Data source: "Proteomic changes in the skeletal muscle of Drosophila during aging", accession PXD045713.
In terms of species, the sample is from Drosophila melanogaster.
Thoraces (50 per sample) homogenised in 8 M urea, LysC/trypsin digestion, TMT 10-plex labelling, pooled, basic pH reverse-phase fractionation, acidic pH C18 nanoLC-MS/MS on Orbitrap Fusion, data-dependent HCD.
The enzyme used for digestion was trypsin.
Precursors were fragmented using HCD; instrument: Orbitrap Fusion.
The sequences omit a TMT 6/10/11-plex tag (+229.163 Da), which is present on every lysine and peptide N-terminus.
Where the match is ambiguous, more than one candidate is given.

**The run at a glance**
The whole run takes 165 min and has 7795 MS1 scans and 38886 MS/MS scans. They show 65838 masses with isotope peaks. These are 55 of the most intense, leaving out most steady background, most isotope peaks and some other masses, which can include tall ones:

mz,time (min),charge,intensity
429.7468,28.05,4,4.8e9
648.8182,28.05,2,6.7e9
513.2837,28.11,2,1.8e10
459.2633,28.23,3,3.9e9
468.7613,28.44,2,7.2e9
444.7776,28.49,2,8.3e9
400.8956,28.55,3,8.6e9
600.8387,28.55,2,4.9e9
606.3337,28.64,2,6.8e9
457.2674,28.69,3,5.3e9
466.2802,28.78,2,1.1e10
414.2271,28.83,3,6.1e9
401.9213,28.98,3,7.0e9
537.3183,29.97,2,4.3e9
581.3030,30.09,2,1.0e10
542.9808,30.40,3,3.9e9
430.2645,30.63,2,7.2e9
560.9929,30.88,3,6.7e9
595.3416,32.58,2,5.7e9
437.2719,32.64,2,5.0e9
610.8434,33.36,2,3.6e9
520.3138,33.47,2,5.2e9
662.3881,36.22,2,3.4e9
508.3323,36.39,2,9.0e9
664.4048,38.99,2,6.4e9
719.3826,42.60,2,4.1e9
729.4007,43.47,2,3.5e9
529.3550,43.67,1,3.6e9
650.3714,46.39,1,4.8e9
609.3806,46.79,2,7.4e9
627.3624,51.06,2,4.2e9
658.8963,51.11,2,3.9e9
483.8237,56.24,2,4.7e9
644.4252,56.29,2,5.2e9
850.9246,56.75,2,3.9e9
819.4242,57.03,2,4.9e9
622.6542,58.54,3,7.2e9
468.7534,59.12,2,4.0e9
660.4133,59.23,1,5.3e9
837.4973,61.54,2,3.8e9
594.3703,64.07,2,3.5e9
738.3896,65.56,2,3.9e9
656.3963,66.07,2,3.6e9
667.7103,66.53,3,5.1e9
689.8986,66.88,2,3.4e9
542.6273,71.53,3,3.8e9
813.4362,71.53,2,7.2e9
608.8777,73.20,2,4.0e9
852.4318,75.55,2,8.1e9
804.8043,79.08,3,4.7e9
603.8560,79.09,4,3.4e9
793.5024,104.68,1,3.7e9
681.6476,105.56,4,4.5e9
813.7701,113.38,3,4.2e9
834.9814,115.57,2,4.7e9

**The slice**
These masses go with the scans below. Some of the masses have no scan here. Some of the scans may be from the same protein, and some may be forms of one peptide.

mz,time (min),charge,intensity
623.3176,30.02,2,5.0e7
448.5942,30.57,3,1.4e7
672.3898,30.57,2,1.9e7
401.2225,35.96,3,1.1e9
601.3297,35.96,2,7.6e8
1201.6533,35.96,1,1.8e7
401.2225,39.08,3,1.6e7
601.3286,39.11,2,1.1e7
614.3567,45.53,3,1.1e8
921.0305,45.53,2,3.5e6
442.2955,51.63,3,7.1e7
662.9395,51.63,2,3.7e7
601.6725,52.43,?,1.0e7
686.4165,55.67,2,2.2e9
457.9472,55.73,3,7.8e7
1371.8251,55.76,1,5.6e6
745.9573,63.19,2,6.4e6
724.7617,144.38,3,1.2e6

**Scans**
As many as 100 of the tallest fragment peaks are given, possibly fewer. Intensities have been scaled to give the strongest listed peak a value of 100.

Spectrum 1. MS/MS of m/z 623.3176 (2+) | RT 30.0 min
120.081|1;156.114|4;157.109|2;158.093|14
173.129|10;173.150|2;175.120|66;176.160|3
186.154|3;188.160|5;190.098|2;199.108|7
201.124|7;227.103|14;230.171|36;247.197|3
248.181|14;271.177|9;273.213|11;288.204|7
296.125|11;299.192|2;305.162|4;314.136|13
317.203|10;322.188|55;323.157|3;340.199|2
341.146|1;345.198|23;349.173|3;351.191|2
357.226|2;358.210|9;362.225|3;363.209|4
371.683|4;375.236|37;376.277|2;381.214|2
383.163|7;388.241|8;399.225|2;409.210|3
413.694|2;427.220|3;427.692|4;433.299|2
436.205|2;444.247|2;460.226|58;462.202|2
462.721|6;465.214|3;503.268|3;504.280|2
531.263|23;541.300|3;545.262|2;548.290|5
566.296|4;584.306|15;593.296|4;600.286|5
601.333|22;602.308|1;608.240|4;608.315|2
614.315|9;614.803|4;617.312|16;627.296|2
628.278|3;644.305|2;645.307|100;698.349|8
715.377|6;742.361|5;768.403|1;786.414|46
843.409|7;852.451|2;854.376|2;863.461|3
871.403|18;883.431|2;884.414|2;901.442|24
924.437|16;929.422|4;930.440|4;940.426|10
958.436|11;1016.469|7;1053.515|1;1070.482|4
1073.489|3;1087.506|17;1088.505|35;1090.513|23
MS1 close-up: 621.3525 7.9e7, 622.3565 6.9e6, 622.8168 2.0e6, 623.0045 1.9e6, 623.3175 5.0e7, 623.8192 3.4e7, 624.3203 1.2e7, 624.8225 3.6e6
Leading candidate: DDANPESLR - very high, 99%
Protein: Cytosolic Fe-S cluster assembly factor Nubp1 homolog (Nubp1, Q9VJI9)
Fragment matches:
- y1, 175.120
- y2, 288.204
- y3, 375.236
- y4, 504.280
- y5, 601.333
- y6, 715.377
- y7, 786.414
- y8, 901.442
- b1, 345.198
- b2, 460.226
- b3, 531.263
- b4, 645.307
- b5, 742.361
- b6, 871.403
- b7, 958.436
- y1-H2O, 157.109
- y1-NH3, 158.093
- y2-NH3, 271.177
- y3-H2O, 357.226
- y3-NH3, 358.210
- y5-NH3, 584.306
- y6-NH3, 698.349
- y7-H2O, 768.403
- y8-H2O, 883.431
- y8-NH3, 884.414
- b4-H2O, 627.296
- b4-NH3, 628.278
- b6-NH3, 854.376
- b7-H2O, 940.426
- b8-H2O, 1053.515
- a1, 317.203
- a3, 503.268
- a4, 617.312
- a6, 843.409
- a7, 930.440
- p-H2O^2, 614.315
- p-NH3^2, 614.803
- int(SL-CO), 173.129
- int(PE-CO), 199.108
- int(SL), 201.124
- int(PE), 227.103
- int(PES-H2O), 296.125
- int(PES), 314.136
- int(NPE), 341.146
- int(PESL), 427.220
- tag ion, 230.171

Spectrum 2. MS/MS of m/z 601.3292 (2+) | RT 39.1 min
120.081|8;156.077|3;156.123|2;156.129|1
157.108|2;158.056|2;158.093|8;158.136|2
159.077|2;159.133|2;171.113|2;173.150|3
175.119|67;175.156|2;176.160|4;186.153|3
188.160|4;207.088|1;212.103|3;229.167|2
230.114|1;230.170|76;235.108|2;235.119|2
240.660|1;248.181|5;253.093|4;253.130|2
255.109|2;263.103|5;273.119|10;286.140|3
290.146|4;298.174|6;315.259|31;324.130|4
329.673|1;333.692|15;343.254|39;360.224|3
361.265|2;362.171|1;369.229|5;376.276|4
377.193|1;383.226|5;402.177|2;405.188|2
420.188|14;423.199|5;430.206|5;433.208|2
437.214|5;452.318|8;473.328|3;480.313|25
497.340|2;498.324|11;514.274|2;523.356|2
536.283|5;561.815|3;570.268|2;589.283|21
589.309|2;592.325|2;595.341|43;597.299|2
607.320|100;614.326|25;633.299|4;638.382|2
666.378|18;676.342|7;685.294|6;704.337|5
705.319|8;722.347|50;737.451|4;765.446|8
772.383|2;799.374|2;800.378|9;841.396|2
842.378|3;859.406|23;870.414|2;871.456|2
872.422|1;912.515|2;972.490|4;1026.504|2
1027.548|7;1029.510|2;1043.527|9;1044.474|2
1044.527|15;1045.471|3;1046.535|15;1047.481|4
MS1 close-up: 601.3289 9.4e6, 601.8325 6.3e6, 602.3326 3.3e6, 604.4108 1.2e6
Leading candidate: IHDAVFDR - very high, 99%
Protein: Bent, isoform F (bt, D1YSG0)
Fragment matches:
- y1, 175.119
- y2, 290.146
- y3, 437.214
- y4, 536.283
- y5, 607.320
- y6, 722.347
- y7, 859.406
- y7^2, 430.206
- b1, 343.254
- b2, 480.313
- b3, 595.341
- b4, 666.378
- b4^2, 333.692
- b5, 765.446
- b5^2, 383.226
- b6, 912.515
- b7, 1027.548
- b7^2, 514.274
- y1-H2O, 157.108
- y1-NH3, 158.093
- y2-NH3, 273.119
- y3-NH3, 420.188
- y5-H2O, 589.309
- y6-H2O, 704.337
- y6-NH3, 705.319
- y7-H2O, 841.396
- y7-NH3, 842.378
- a1, 315.259
- a2, 452.318
- a4, 638.382
- a5, 737.451
- p-H2O^2, 592.325
- int(AV), 171.113
- int(FD-CO), 235.108
- int(HD), 253.093
- int(FD), 263.103
- int(DAV), 286.140
- int(HDA), 324.130
- int(VFD), 362.171
- int(HDAV), 423.199
- int(DAVF), 433.208
- imm(F), 120.081
- tag ion, 230.170

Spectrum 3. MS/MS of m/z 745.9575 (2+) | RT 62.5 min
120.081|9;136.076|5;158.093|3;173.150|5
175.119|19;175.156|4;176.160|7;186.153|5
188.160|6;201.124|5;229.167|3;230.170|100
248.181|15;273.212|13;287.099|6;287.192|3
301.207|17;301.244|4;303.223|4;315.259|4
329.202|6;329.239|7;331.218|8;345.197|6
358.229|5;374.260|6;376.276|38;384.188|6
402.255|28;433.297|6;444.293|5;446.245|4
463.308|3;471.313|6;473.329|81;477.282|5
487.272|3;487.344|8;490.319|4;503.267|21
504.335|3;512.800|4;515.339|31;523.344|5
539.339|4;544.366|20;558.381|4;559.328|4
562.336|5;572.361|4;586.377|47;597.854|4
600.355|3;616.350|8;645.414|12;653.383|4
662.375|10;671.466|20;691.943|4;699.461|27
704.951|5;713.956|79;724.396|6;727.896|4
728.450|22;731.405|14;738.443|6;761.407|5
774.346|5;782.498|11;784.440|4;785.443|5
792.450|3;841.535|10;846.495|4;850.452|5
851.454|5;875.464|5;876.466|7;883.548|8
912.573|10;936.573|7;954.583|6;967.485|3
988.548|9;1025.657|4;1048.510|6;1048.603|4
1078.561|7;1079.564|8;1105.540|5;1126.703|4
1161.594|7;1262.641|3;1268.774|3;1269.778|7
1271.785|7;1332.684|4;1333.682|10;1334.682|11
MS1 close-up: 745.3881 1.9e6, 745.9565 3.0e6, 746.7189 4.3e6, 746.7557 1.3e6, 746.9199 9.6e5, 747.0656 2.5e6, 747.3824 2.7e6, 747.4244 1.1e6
Leading candidate: ATLAIM[Oxidation]TAPK - very high, 99%
Protein: Bent, isoform F (bt, D1YSG0)
Fragment matches:
- y1, 376.276
- y2, 473.329
- y3, 544.366
- y4, 645.414
- y5, 792.450
- b1, 301.207
- b2, 402.255
- b3, 515.339
- b4, 586.377
- b5, 699.461
- b6, 846.495
- y5-CH4SO, 728.450
- y6-CH4SO, 841.535
- y7-CH4SO, 912.573
- y8-CH4SO, 1025.657
- y9-CH4SO, 1126.703
- b6-CH4SO, 782.498
- b7-CH4SO, 883.548
- b8-CH4SO, 954.583
- a1, 273.212
- a2, 374.260
- a3, 487.344
- a4, 558.381
- a5, 671.466
- p-CH4SO^2, 713.956
- tag ion, 230.170

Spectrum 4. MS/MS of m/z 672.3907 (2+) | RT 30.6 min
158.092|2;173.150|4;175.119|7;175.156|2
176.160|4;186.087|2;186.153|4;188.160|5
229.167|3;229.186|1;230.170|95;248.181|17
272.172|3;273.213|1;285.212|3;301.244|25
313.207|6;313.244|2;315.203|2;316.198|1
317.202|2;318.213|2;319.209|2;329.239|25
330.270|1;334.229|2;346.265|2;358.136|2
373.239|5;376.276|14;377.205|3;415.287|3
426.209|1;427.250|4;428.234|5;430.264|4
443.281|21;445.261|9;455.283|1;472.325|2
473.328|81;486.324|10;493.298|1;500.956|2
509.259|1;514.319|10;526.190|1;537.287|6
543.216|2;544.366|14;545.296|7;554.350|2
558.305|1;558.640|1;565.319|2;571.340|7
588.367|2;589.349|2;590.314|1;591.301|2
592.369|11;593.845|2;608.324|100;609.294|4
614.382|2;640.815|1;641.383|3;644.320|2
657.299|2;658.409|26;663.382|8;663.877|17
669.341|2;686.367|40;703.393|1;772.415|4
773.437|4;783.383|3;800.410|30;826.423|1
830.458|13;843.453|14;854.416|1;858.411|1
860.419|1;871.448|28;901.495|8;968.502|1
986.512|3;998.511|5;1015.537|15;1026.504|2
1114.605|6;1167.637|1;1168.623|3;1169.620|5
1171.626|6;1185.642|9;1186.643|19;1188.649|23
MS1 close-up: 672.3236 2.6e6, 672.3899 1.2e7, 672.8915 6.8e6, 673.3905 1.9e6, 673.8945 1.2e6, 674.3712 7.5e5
Leading candidate: VNAGDNAPK - very high, 99%
Protein: Bent, isoform F (bt, D1YSG0)
Fragment matches:
- y1, 376.276
- y2, 473.328
- y3, 544.366
- y4, 658.409
- y5, 773.437
- y6, 830.458
- y7, 901.495
- y8, 1015.537
- b1, 329.239
- b2, 443.281
- b3, 514.319
- b4, 571.340
- b5, 686.367
- b6, 800.410
- b7, 871.448
- b8, 968.502
- y4-NH3, 641.383
- y8-NH3, 998.511
- b5-NH3, 669.341
- b6-NH3, 783.383
- b7-NH3, 854.416
- a1, 301.244
- a2, 415.287
- a3, 486.324
- a6, 772.415
- a7, 843.453
- p-H2O^2, 663.382
- p-NH3^2, 663.877
- int(NA-CO), 158.092
- int(NA), 186.087
- int(NAGD), 358.136
- tag ion, 230.170

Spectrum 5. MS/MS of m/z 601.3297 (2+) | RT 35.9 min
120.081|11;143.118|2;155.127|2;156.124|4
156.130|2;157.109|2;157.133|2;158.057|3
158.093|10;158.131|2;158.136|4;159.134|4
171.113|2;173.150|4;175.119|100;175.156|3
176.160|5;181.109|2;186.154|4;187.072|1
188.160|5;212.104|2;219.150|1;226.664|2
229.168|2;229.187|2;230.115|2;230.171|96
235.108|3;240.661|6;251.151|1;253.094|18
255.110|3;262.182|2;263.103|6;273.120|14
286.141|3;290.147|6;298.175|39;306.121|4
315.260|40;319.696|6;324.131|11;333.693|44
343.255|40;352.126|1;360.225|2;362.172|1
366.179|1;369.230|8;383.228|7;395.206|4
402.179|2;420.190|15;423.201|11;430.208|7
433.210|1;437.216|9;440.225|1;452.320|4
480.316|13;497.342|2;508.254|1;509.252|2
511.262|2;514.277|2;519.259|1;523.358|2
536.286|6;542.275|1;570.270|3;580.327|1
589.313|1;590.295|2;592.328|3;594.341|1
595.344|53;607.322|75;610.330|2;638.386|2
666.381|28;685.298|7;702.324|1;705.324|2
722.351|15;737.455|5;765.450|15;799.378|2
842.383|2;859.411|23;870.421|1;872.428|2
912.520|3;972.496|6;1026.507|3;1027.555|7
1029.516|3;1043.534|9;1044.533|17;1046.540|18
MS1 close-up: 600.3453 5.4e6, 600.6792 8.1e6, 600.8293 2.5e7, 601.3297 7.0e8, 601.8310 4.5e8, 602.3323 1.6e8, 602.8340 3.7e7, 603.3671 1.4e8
The same precursor as scan 2, but 3 min earlier. The peaks in common include that scan's y1, y2, y3, y4, y5, y6, y7 and y7^2.
Leading candidate: IHDAVFDR - very high, 99%
Protein: Bent, isoform F (bt, D1YSG0)
Fragment matches:
- y1, 175.119
- y2, 290.147
- y3, 437.216
- y4, 536.286
- y5, 607.322
- y6, 722.351
- y7, 859.411
- y7^2, 430.208
- b1, 343.255
- b2, 480.316
- b3, 595.344
- b4, 666.381
- b4^2, 333.693
- b5, 765.450
- b5^2, 383.228
- b6, 912.520
- b7, 1027.555
- b7^2, 514.277
- y1-H2O, 157.109
- y1-NH3, 158.093
- y2-NH3, 273.120
- y3-NH3, 420.190
- y4-NH3, 519.259
- y5-H2O, 589.313
- y5-NH3, 590.295
- y6-NH3, 705.324
- y7-NH3, 842.383
- a1, 315.260
- a2, 452.320
- a4, 638.386
- a5, 737.455
- p-H2O^2, 592.328
- int(AV-CO), 143.118
- int(AV), 171.113
- int(DA), 187.072
- int(FD-CO), 235.108
- int(HD), 253.094
- int(FD), 263.103
- int(DAV), 286.141
- int(HDA), 324.131
- int(VFD), 362.172
- int(HDAV), 423.201
- int(DAVF), 433.210
- imm(F), 120.081
- tag ion, 230.171

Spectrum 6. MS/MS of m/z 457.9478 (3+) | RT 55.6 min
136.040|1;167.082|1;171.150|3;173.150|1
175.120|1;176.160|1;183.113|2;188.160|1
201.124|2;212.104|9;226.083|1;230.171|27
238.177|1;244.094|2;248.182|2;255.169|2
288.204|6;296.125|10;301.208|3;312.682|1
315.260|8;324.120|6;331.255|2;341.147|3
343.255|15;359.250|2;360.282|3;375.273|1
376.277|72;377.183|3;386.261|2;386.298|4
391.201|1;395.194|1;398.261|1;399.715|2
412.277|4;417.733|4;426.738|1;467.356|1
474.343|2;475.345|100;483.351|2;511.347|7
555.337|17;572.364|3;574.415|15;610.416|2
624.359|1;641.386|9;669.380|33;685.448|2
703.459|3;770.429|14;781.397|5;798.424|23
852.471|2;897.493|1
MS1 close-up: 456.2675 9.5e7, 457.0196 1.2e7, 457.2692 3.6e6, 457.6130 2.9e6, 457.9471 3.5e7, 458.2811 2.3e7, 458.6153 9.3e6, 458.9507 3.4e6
Leading candidate: LDPNEVVK - very high, 99%
Protein: Bent, isoform F (bt, D1YSG0)
Fragment matches:
- y1, 376.277
- y2, 475.345
- y2^2, 238.177
- y3, 574.415
- y4, 703.459
- b1, 343.255
- b3, 555.337
- b4, 669.380
- b5, 798.424
- b6, 897.493
- y1-NH3, 359.250
- y4-H2O, 685.448
- b5-NH3, 781.397
- a1, 315.260
- a4, 641.386
- a5, 770.429
- int(PN), 212.104
- int(NE-H2O), 226.083
- int(NE), 244.094
- int(PNE), 341.147
- tag ion, 230.171

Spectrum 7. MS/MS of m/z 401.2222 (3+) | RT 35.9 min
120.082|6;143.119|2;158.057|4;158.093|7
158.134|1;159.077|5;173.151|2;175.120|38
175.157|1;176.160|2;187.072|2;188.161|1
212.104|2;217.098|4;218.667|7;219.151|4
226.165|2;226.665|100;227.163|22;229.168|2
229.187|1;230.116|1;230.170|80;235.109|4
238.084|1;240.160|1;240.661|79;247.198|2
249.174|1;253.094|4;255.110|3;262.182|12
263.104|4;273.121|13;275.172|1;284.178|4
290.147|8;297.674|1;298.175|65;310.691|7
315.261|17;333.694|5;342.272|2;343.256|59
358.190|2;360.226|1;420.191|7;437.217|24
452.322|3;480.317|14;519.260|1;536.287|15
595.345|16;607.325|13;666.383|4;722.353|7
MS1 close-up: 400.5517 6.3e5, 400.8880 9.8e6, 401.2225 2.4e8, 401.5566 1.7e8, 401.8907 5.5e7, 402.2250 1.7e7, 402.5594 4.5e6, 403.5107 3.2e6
The same neutral mass as scan 5, at another charge and at about the same time. The peaks in common include that scan's b4, b4^2, y1, y2, y3, y4, y5 and y6.
Leading candidate: IHDAVFDR - very high, 99%
Protein: Bent, isoform F (bt, D1YSG0)
Fragment matches:
- y1, 175.120
- y2, 290.147
- y3, 437.217
- y4, 536.287
- y5, 607.325
- y6, 722.353
- b1, 343.256
- b2, 480.317
- b2^2, 240.661
- b3, 595.345
- b3^2, 298.175
- b4, 666.383
- b4^2, 333.694
- y1-NH3, 158.093
- y2-NH3, 273.121
- y3-NH3, 420.191
- y4-NH3, 519.260
- a1, 315.261
- a2, 452.322
- int(DA-CO), 159.077
- int(DA), 187.072
- int(FD-CO), 235.109
- int(HD), 253.094
- int(FD), 263.104
- imm(F), 120.082
- tag ion, 230.170

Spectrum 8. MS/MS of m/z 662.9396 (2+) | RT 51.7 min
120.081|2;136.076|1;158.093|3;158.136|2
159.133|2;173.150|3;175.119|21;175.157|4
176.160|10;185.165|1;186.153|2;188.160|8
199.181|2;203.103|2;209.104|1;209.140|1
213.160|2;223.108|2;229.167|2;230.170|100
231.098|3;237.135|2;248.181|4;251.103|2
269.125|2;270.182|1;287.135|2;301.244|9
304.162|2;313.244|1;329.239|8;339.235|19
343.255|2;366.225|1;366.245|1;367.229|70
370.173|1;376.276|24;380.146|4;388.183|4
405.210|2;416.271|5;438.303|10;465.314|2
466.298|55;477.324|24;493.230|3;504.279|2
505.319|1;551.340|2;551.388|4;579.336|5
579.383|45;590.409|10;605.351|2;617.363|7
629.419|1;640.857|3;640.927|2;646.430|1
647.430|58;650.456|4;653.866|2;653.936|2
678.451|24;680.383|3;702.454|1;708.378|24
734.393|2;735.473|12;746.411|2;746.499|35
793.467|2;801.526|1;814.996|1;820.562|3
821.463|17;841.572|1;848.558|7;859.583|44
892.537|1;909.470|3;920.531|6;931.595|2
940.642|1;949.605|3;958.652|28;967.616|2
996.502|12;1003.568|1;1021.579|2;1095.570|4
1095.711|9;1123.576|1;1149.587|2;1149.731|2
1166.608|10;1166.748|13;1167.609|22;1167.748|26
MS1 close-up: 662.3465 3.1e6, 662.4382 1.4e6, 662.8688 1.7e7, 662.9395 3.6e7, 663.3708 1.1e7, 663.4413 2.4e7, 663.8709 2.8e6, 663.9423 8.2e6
Leading candidate: HVLVGLTK - very high, 99%
Protein: Probable phenylalanine--tRNA ligase, mitochondrial (PheRS-m, O16129)
Fragment matches:
- y1, 376.276
- y2, 477.324
- y3, 590.409
- y4, 647.430
- y5, 746.499
- y6, 859.583
- y7, 958.652
- b1, 367.229
- b2, 466.298
- b3, 579.383
- b4, 678.451
- b5, 735.473
- b6, 848.558
- b7, 949.605
- y4-H2O, 629.419
- y6-H2O, 841.572
- y7-H2O, 940.642
- b7-H2O, 931.595
- a1, 339.235
- a2, 438.303
- a3, 551.388
- a4, 650.456
- a6, 820.562
- p-H2O^2, 653.936
- int(VL-CO), 185.165
- int(VL), 213.160
- int(LVG), 270.182
- tag ion, 230.170

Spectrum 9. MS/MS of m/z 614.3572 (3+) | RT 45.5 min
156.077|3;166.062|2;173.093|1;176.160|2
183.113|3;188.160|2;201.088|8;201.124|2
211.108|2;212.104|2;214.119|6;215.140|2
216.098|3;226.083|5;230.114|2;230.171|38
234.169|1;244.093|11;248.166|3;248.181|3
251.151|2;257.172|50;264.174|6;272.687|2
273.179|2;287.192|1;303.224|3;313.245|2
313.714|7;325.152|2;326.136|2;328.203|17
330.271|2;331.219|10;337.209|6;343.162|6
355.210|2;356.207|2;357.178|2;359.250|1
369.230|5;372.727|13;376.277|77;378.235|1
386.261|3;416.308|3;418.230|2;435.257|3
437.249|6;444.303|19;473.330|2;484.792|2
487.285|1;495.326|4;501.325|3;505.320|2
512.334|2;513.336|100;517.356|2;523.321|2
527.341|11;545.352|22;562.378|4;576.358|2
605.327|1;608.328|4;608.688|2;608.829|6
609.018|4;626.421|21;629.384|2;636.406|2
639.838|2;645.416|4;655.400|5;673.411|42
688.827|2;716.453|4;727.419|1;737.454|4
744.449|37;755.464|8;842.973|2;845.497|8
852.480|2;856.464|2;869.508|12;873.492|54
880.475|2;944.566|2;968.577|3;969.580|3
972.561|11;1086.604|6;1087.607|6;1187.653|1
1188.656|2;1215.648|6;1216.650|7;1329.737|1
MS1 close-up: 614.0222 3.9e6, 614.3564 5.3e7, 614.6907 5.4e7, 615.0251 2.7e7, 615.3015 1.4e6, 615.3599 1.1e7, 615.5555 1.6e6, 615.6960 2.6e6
Leading candidate: TLTQAEVNEIHK - very high, 99%
Protein: Probable phenylalanine--tRNA ligase, mitochondrial (PheRS-m, O16129)
Fragment matches:
- y1, 376.277
- y2, 513.336
- y2^2, 257.172
- y3, 626.421
- y3^2, 313.714
- y4, 755.464
- y4^2, 378.235
- y5, 869.508
- y5^2, 435.257
- y6, 968.577
- y6^2, 484.792
- b1, 331.219
- b2, 444.303
- b3, 545.352
- b4, 673.411
- b5, 744.449
- b6, 873.492
- b7, 972.561
- b8, 1086.604
- b9, 1215.648
- y1-NH3, 359.250
- y2-H2O, 495.326
- y4-H2O, 737.454
- y4-H2O^2, 369.230
- y5-NH3, 852.480
- b3-H2O, 527.341
- b4-H2O, 655.400
- b5-NH3, 727.419
- b6-NH3, 856.464
- a1, 303.224
- a2, 416.308
- a3, 517.356
- a4, 645.416
- a5, 716.453
- a6, 845.497
- a7, 944.566
- a9, 1187.653
- p-NH3^3, 608.688
- int(AE-CO), 173.093
- int(AE), 201.088
- int(TQ-H2O), 212.104
- int(VN), 214.119
- int(LT), 215.140
- int(NE-CO), 216.098
- int(NE-H2O), 226.083
- int(TQ), 230.114
- int(NE), 244.093
- int(IH), 251.151
- int(EVN-H2O), 325.152
- int(EVN), 343.162
- int(NEI), 357.178
- tag ion, 230.171
- p-NH3^3+i, 609.018
- y6+i, 969.580
- b8+i, 1087.607
- a9+i, 1188.656
- b9+i, 1216.650

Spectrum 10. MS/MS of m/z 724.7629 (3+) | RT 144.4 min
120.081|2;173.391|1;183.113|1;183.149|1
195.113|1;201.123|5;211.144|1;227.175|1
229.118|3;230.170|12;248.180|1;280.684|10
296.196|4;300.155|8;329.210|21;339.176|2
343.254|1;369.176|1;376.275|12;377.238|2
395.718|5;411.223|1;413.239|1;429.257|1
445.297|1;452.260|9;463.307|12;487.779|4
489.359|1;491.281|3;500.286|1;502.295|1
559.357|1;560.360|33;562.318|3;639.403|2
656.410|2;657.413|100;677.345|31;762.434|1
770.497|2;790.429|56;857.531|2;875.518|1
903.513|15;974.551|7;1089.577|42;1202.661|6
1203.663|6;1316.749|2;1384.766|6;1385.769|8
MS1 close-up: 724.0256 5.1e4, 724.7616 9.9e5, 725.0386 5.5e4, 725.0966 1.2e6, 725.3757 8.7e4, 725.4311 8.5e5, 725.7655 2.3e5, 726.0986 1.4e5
Leading candidate: FNADLLADLLSIPPSK - very high, 99%
Protein: AT31531p (Liprin-beta, Q9VU88)
Fragment matches:
- y1, 376.275
- y2, 463.307
- y3, 560.360
- y3^2, 280.684
- y4, 657.413
- y4^2, 329.210
- y5, 770.497
- y6, 857.531
- b1, 377.238
- b2, 491.281
- b3, 562.318
- b4, 677.345
- b5, 790.429
- b6, 903.513
- b7, 974.551
- b8, 1089.577
- b9, 1202.661
- y2-H2O, 445.297
- y4-H2O, 639.403
- b11-H2O, 1384.766
- a5, 762.434
- a6, 875.518
- int(LS-H2O), 183.113
- int(IP-CO), 183.149
- int(PP), 195.113
- int(LS), 201.123
- int(IP), 211.144
- int(LL), 227.175
- int(DL), 229.118
- int(ADL), 300.155
- int(ADLL), 413.239
- imm(F), 120.081
- tag ion, 230.170
- b9+i, 1203.663
- b11-H2O+i, 1385.769

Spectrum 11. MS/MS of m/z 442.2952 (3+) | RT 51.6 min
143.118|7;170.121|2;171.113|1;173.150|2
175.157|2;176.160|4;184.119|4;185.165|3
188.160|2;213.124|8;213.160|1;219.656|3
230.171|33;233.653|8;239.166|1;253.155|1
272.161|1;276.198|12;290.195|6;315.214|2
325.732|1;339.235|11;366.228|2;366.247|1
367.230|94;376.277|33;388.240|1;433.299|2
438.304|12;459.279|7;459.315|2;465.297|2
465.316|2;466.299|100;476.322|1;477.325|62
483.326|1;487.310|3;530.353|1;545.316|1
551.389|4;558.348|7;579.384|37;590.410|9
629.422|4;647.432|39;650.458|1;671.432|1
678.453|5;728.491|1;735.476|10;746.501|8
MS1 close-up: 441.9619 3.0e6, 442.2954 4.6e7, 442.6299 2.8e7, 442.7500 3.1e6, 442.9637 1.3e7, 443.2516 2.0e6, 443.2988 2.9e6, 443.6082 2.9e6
Same neutral mass as scan 8, in a different charge state and at about the same time. The peaks in common include that scan's b3, b4, b5, y1, y2, y3, y4 and y5.
Leading candidate: HVLVGLTK - very high, 99%
Protein: Probable phenylalanine--tRNA ligase, mitochondrial (PheRS-m, O16129)
Fragment matches:
- y1, 376.277
- y2, 477.325
- y2^2, 239.166
- y3, 590.410
- y4, 647.432
- y5, 746.501
- b1, 367.230
- b1^2, 184.119
- b2, 466.299
- b2^2, 233.653
- b3, 579.384
- b3^2, 290.195
- b4, 678.453
- b5, 735.476
- y2-H2O, 459.315
- y4-H2O, 629.422
- y4-H2O^2, 315.214
- y5-H2O, 728.491
- a1, 339.235
- a2, 438.304
- a3, 551.389
- a4, 650.458
- int(GL-CO), 143.118
- int(GL), 171.113
- int(VL-CO), 185.165
- int(VL), 213.160
- int(GLT), 272.161
- tag ion, 230.171

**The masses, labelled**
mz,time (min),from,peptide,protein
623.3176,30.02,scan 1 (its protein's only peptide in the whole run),DDANPESLR,Nubp1 (rests on one peptide)
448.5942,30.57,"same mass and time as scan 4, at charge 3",VNAGDNAPK,"Bent, isoform F (D1YSG0)"
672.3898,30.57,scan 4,VNAGDNAPK,"Bent, isoform F (D1YSG0)"
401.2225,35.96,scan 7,IHDAVFDR,"Bent, isoform F (D1YSG0)"
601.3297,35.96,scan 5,IHDAVFDR,"Bent, isoform F (D1YSG0)"
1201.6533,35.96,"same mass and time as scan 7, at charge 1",IHDAVFDR,"Bent, isoform F (D1YSG0)"
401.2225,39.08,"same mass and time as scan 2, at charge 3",IHDAVFDR,"Bent, isoform F (D1YSG0)"
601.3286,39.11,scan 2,IHDAVFDR,"Bent, isoform F (D1YSG0)"
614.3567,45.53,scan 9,TLTQAEVNEIHK,PheRS-m
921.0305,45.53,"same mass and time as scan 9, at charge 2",TLTQAEVNEIHK,PheRS-m
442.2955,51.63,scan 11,HVLVGLTK,PheRS-m
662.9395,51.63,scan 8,HVLVGLTK,PheRS-m
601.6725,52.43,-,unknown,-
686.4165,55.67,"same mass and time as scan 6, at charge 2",LDPNEVVK,"Bent, isoform F (D1YSG0)"
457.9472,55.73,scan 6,LDPNEVVK,"Bent, isoform F (D1YSG0)"
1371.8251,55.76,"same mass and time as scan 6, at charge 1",LDPNEVVK,"Bent, isoform F (D1YSG0)"
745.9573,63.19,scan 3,ATLAIM[Oxidation]TAPK,"Bent, isoform F (D1YSG0)"
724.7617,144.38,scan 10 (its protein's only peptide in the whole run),FNADLLADLLSIPPSK,Liprin-beta (rests on one peptide)

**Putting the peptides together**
- Scans 2, 3, 4, 5, 6 and 7: 4 peptides of Bent, isoform F (bt, D1YSG0). These scans cover residues 7733-7742, 8137-8144, 8300-8307 and 8733-8741 of its 8933 residues.
- Scans 8, 9 and 11: 2 peptides of Probable phenylalanine--tRNA ligase, mitochondrial (PheRS-m, O16129). These scans cover residues 243-250 and 427-438 of its 453 residues.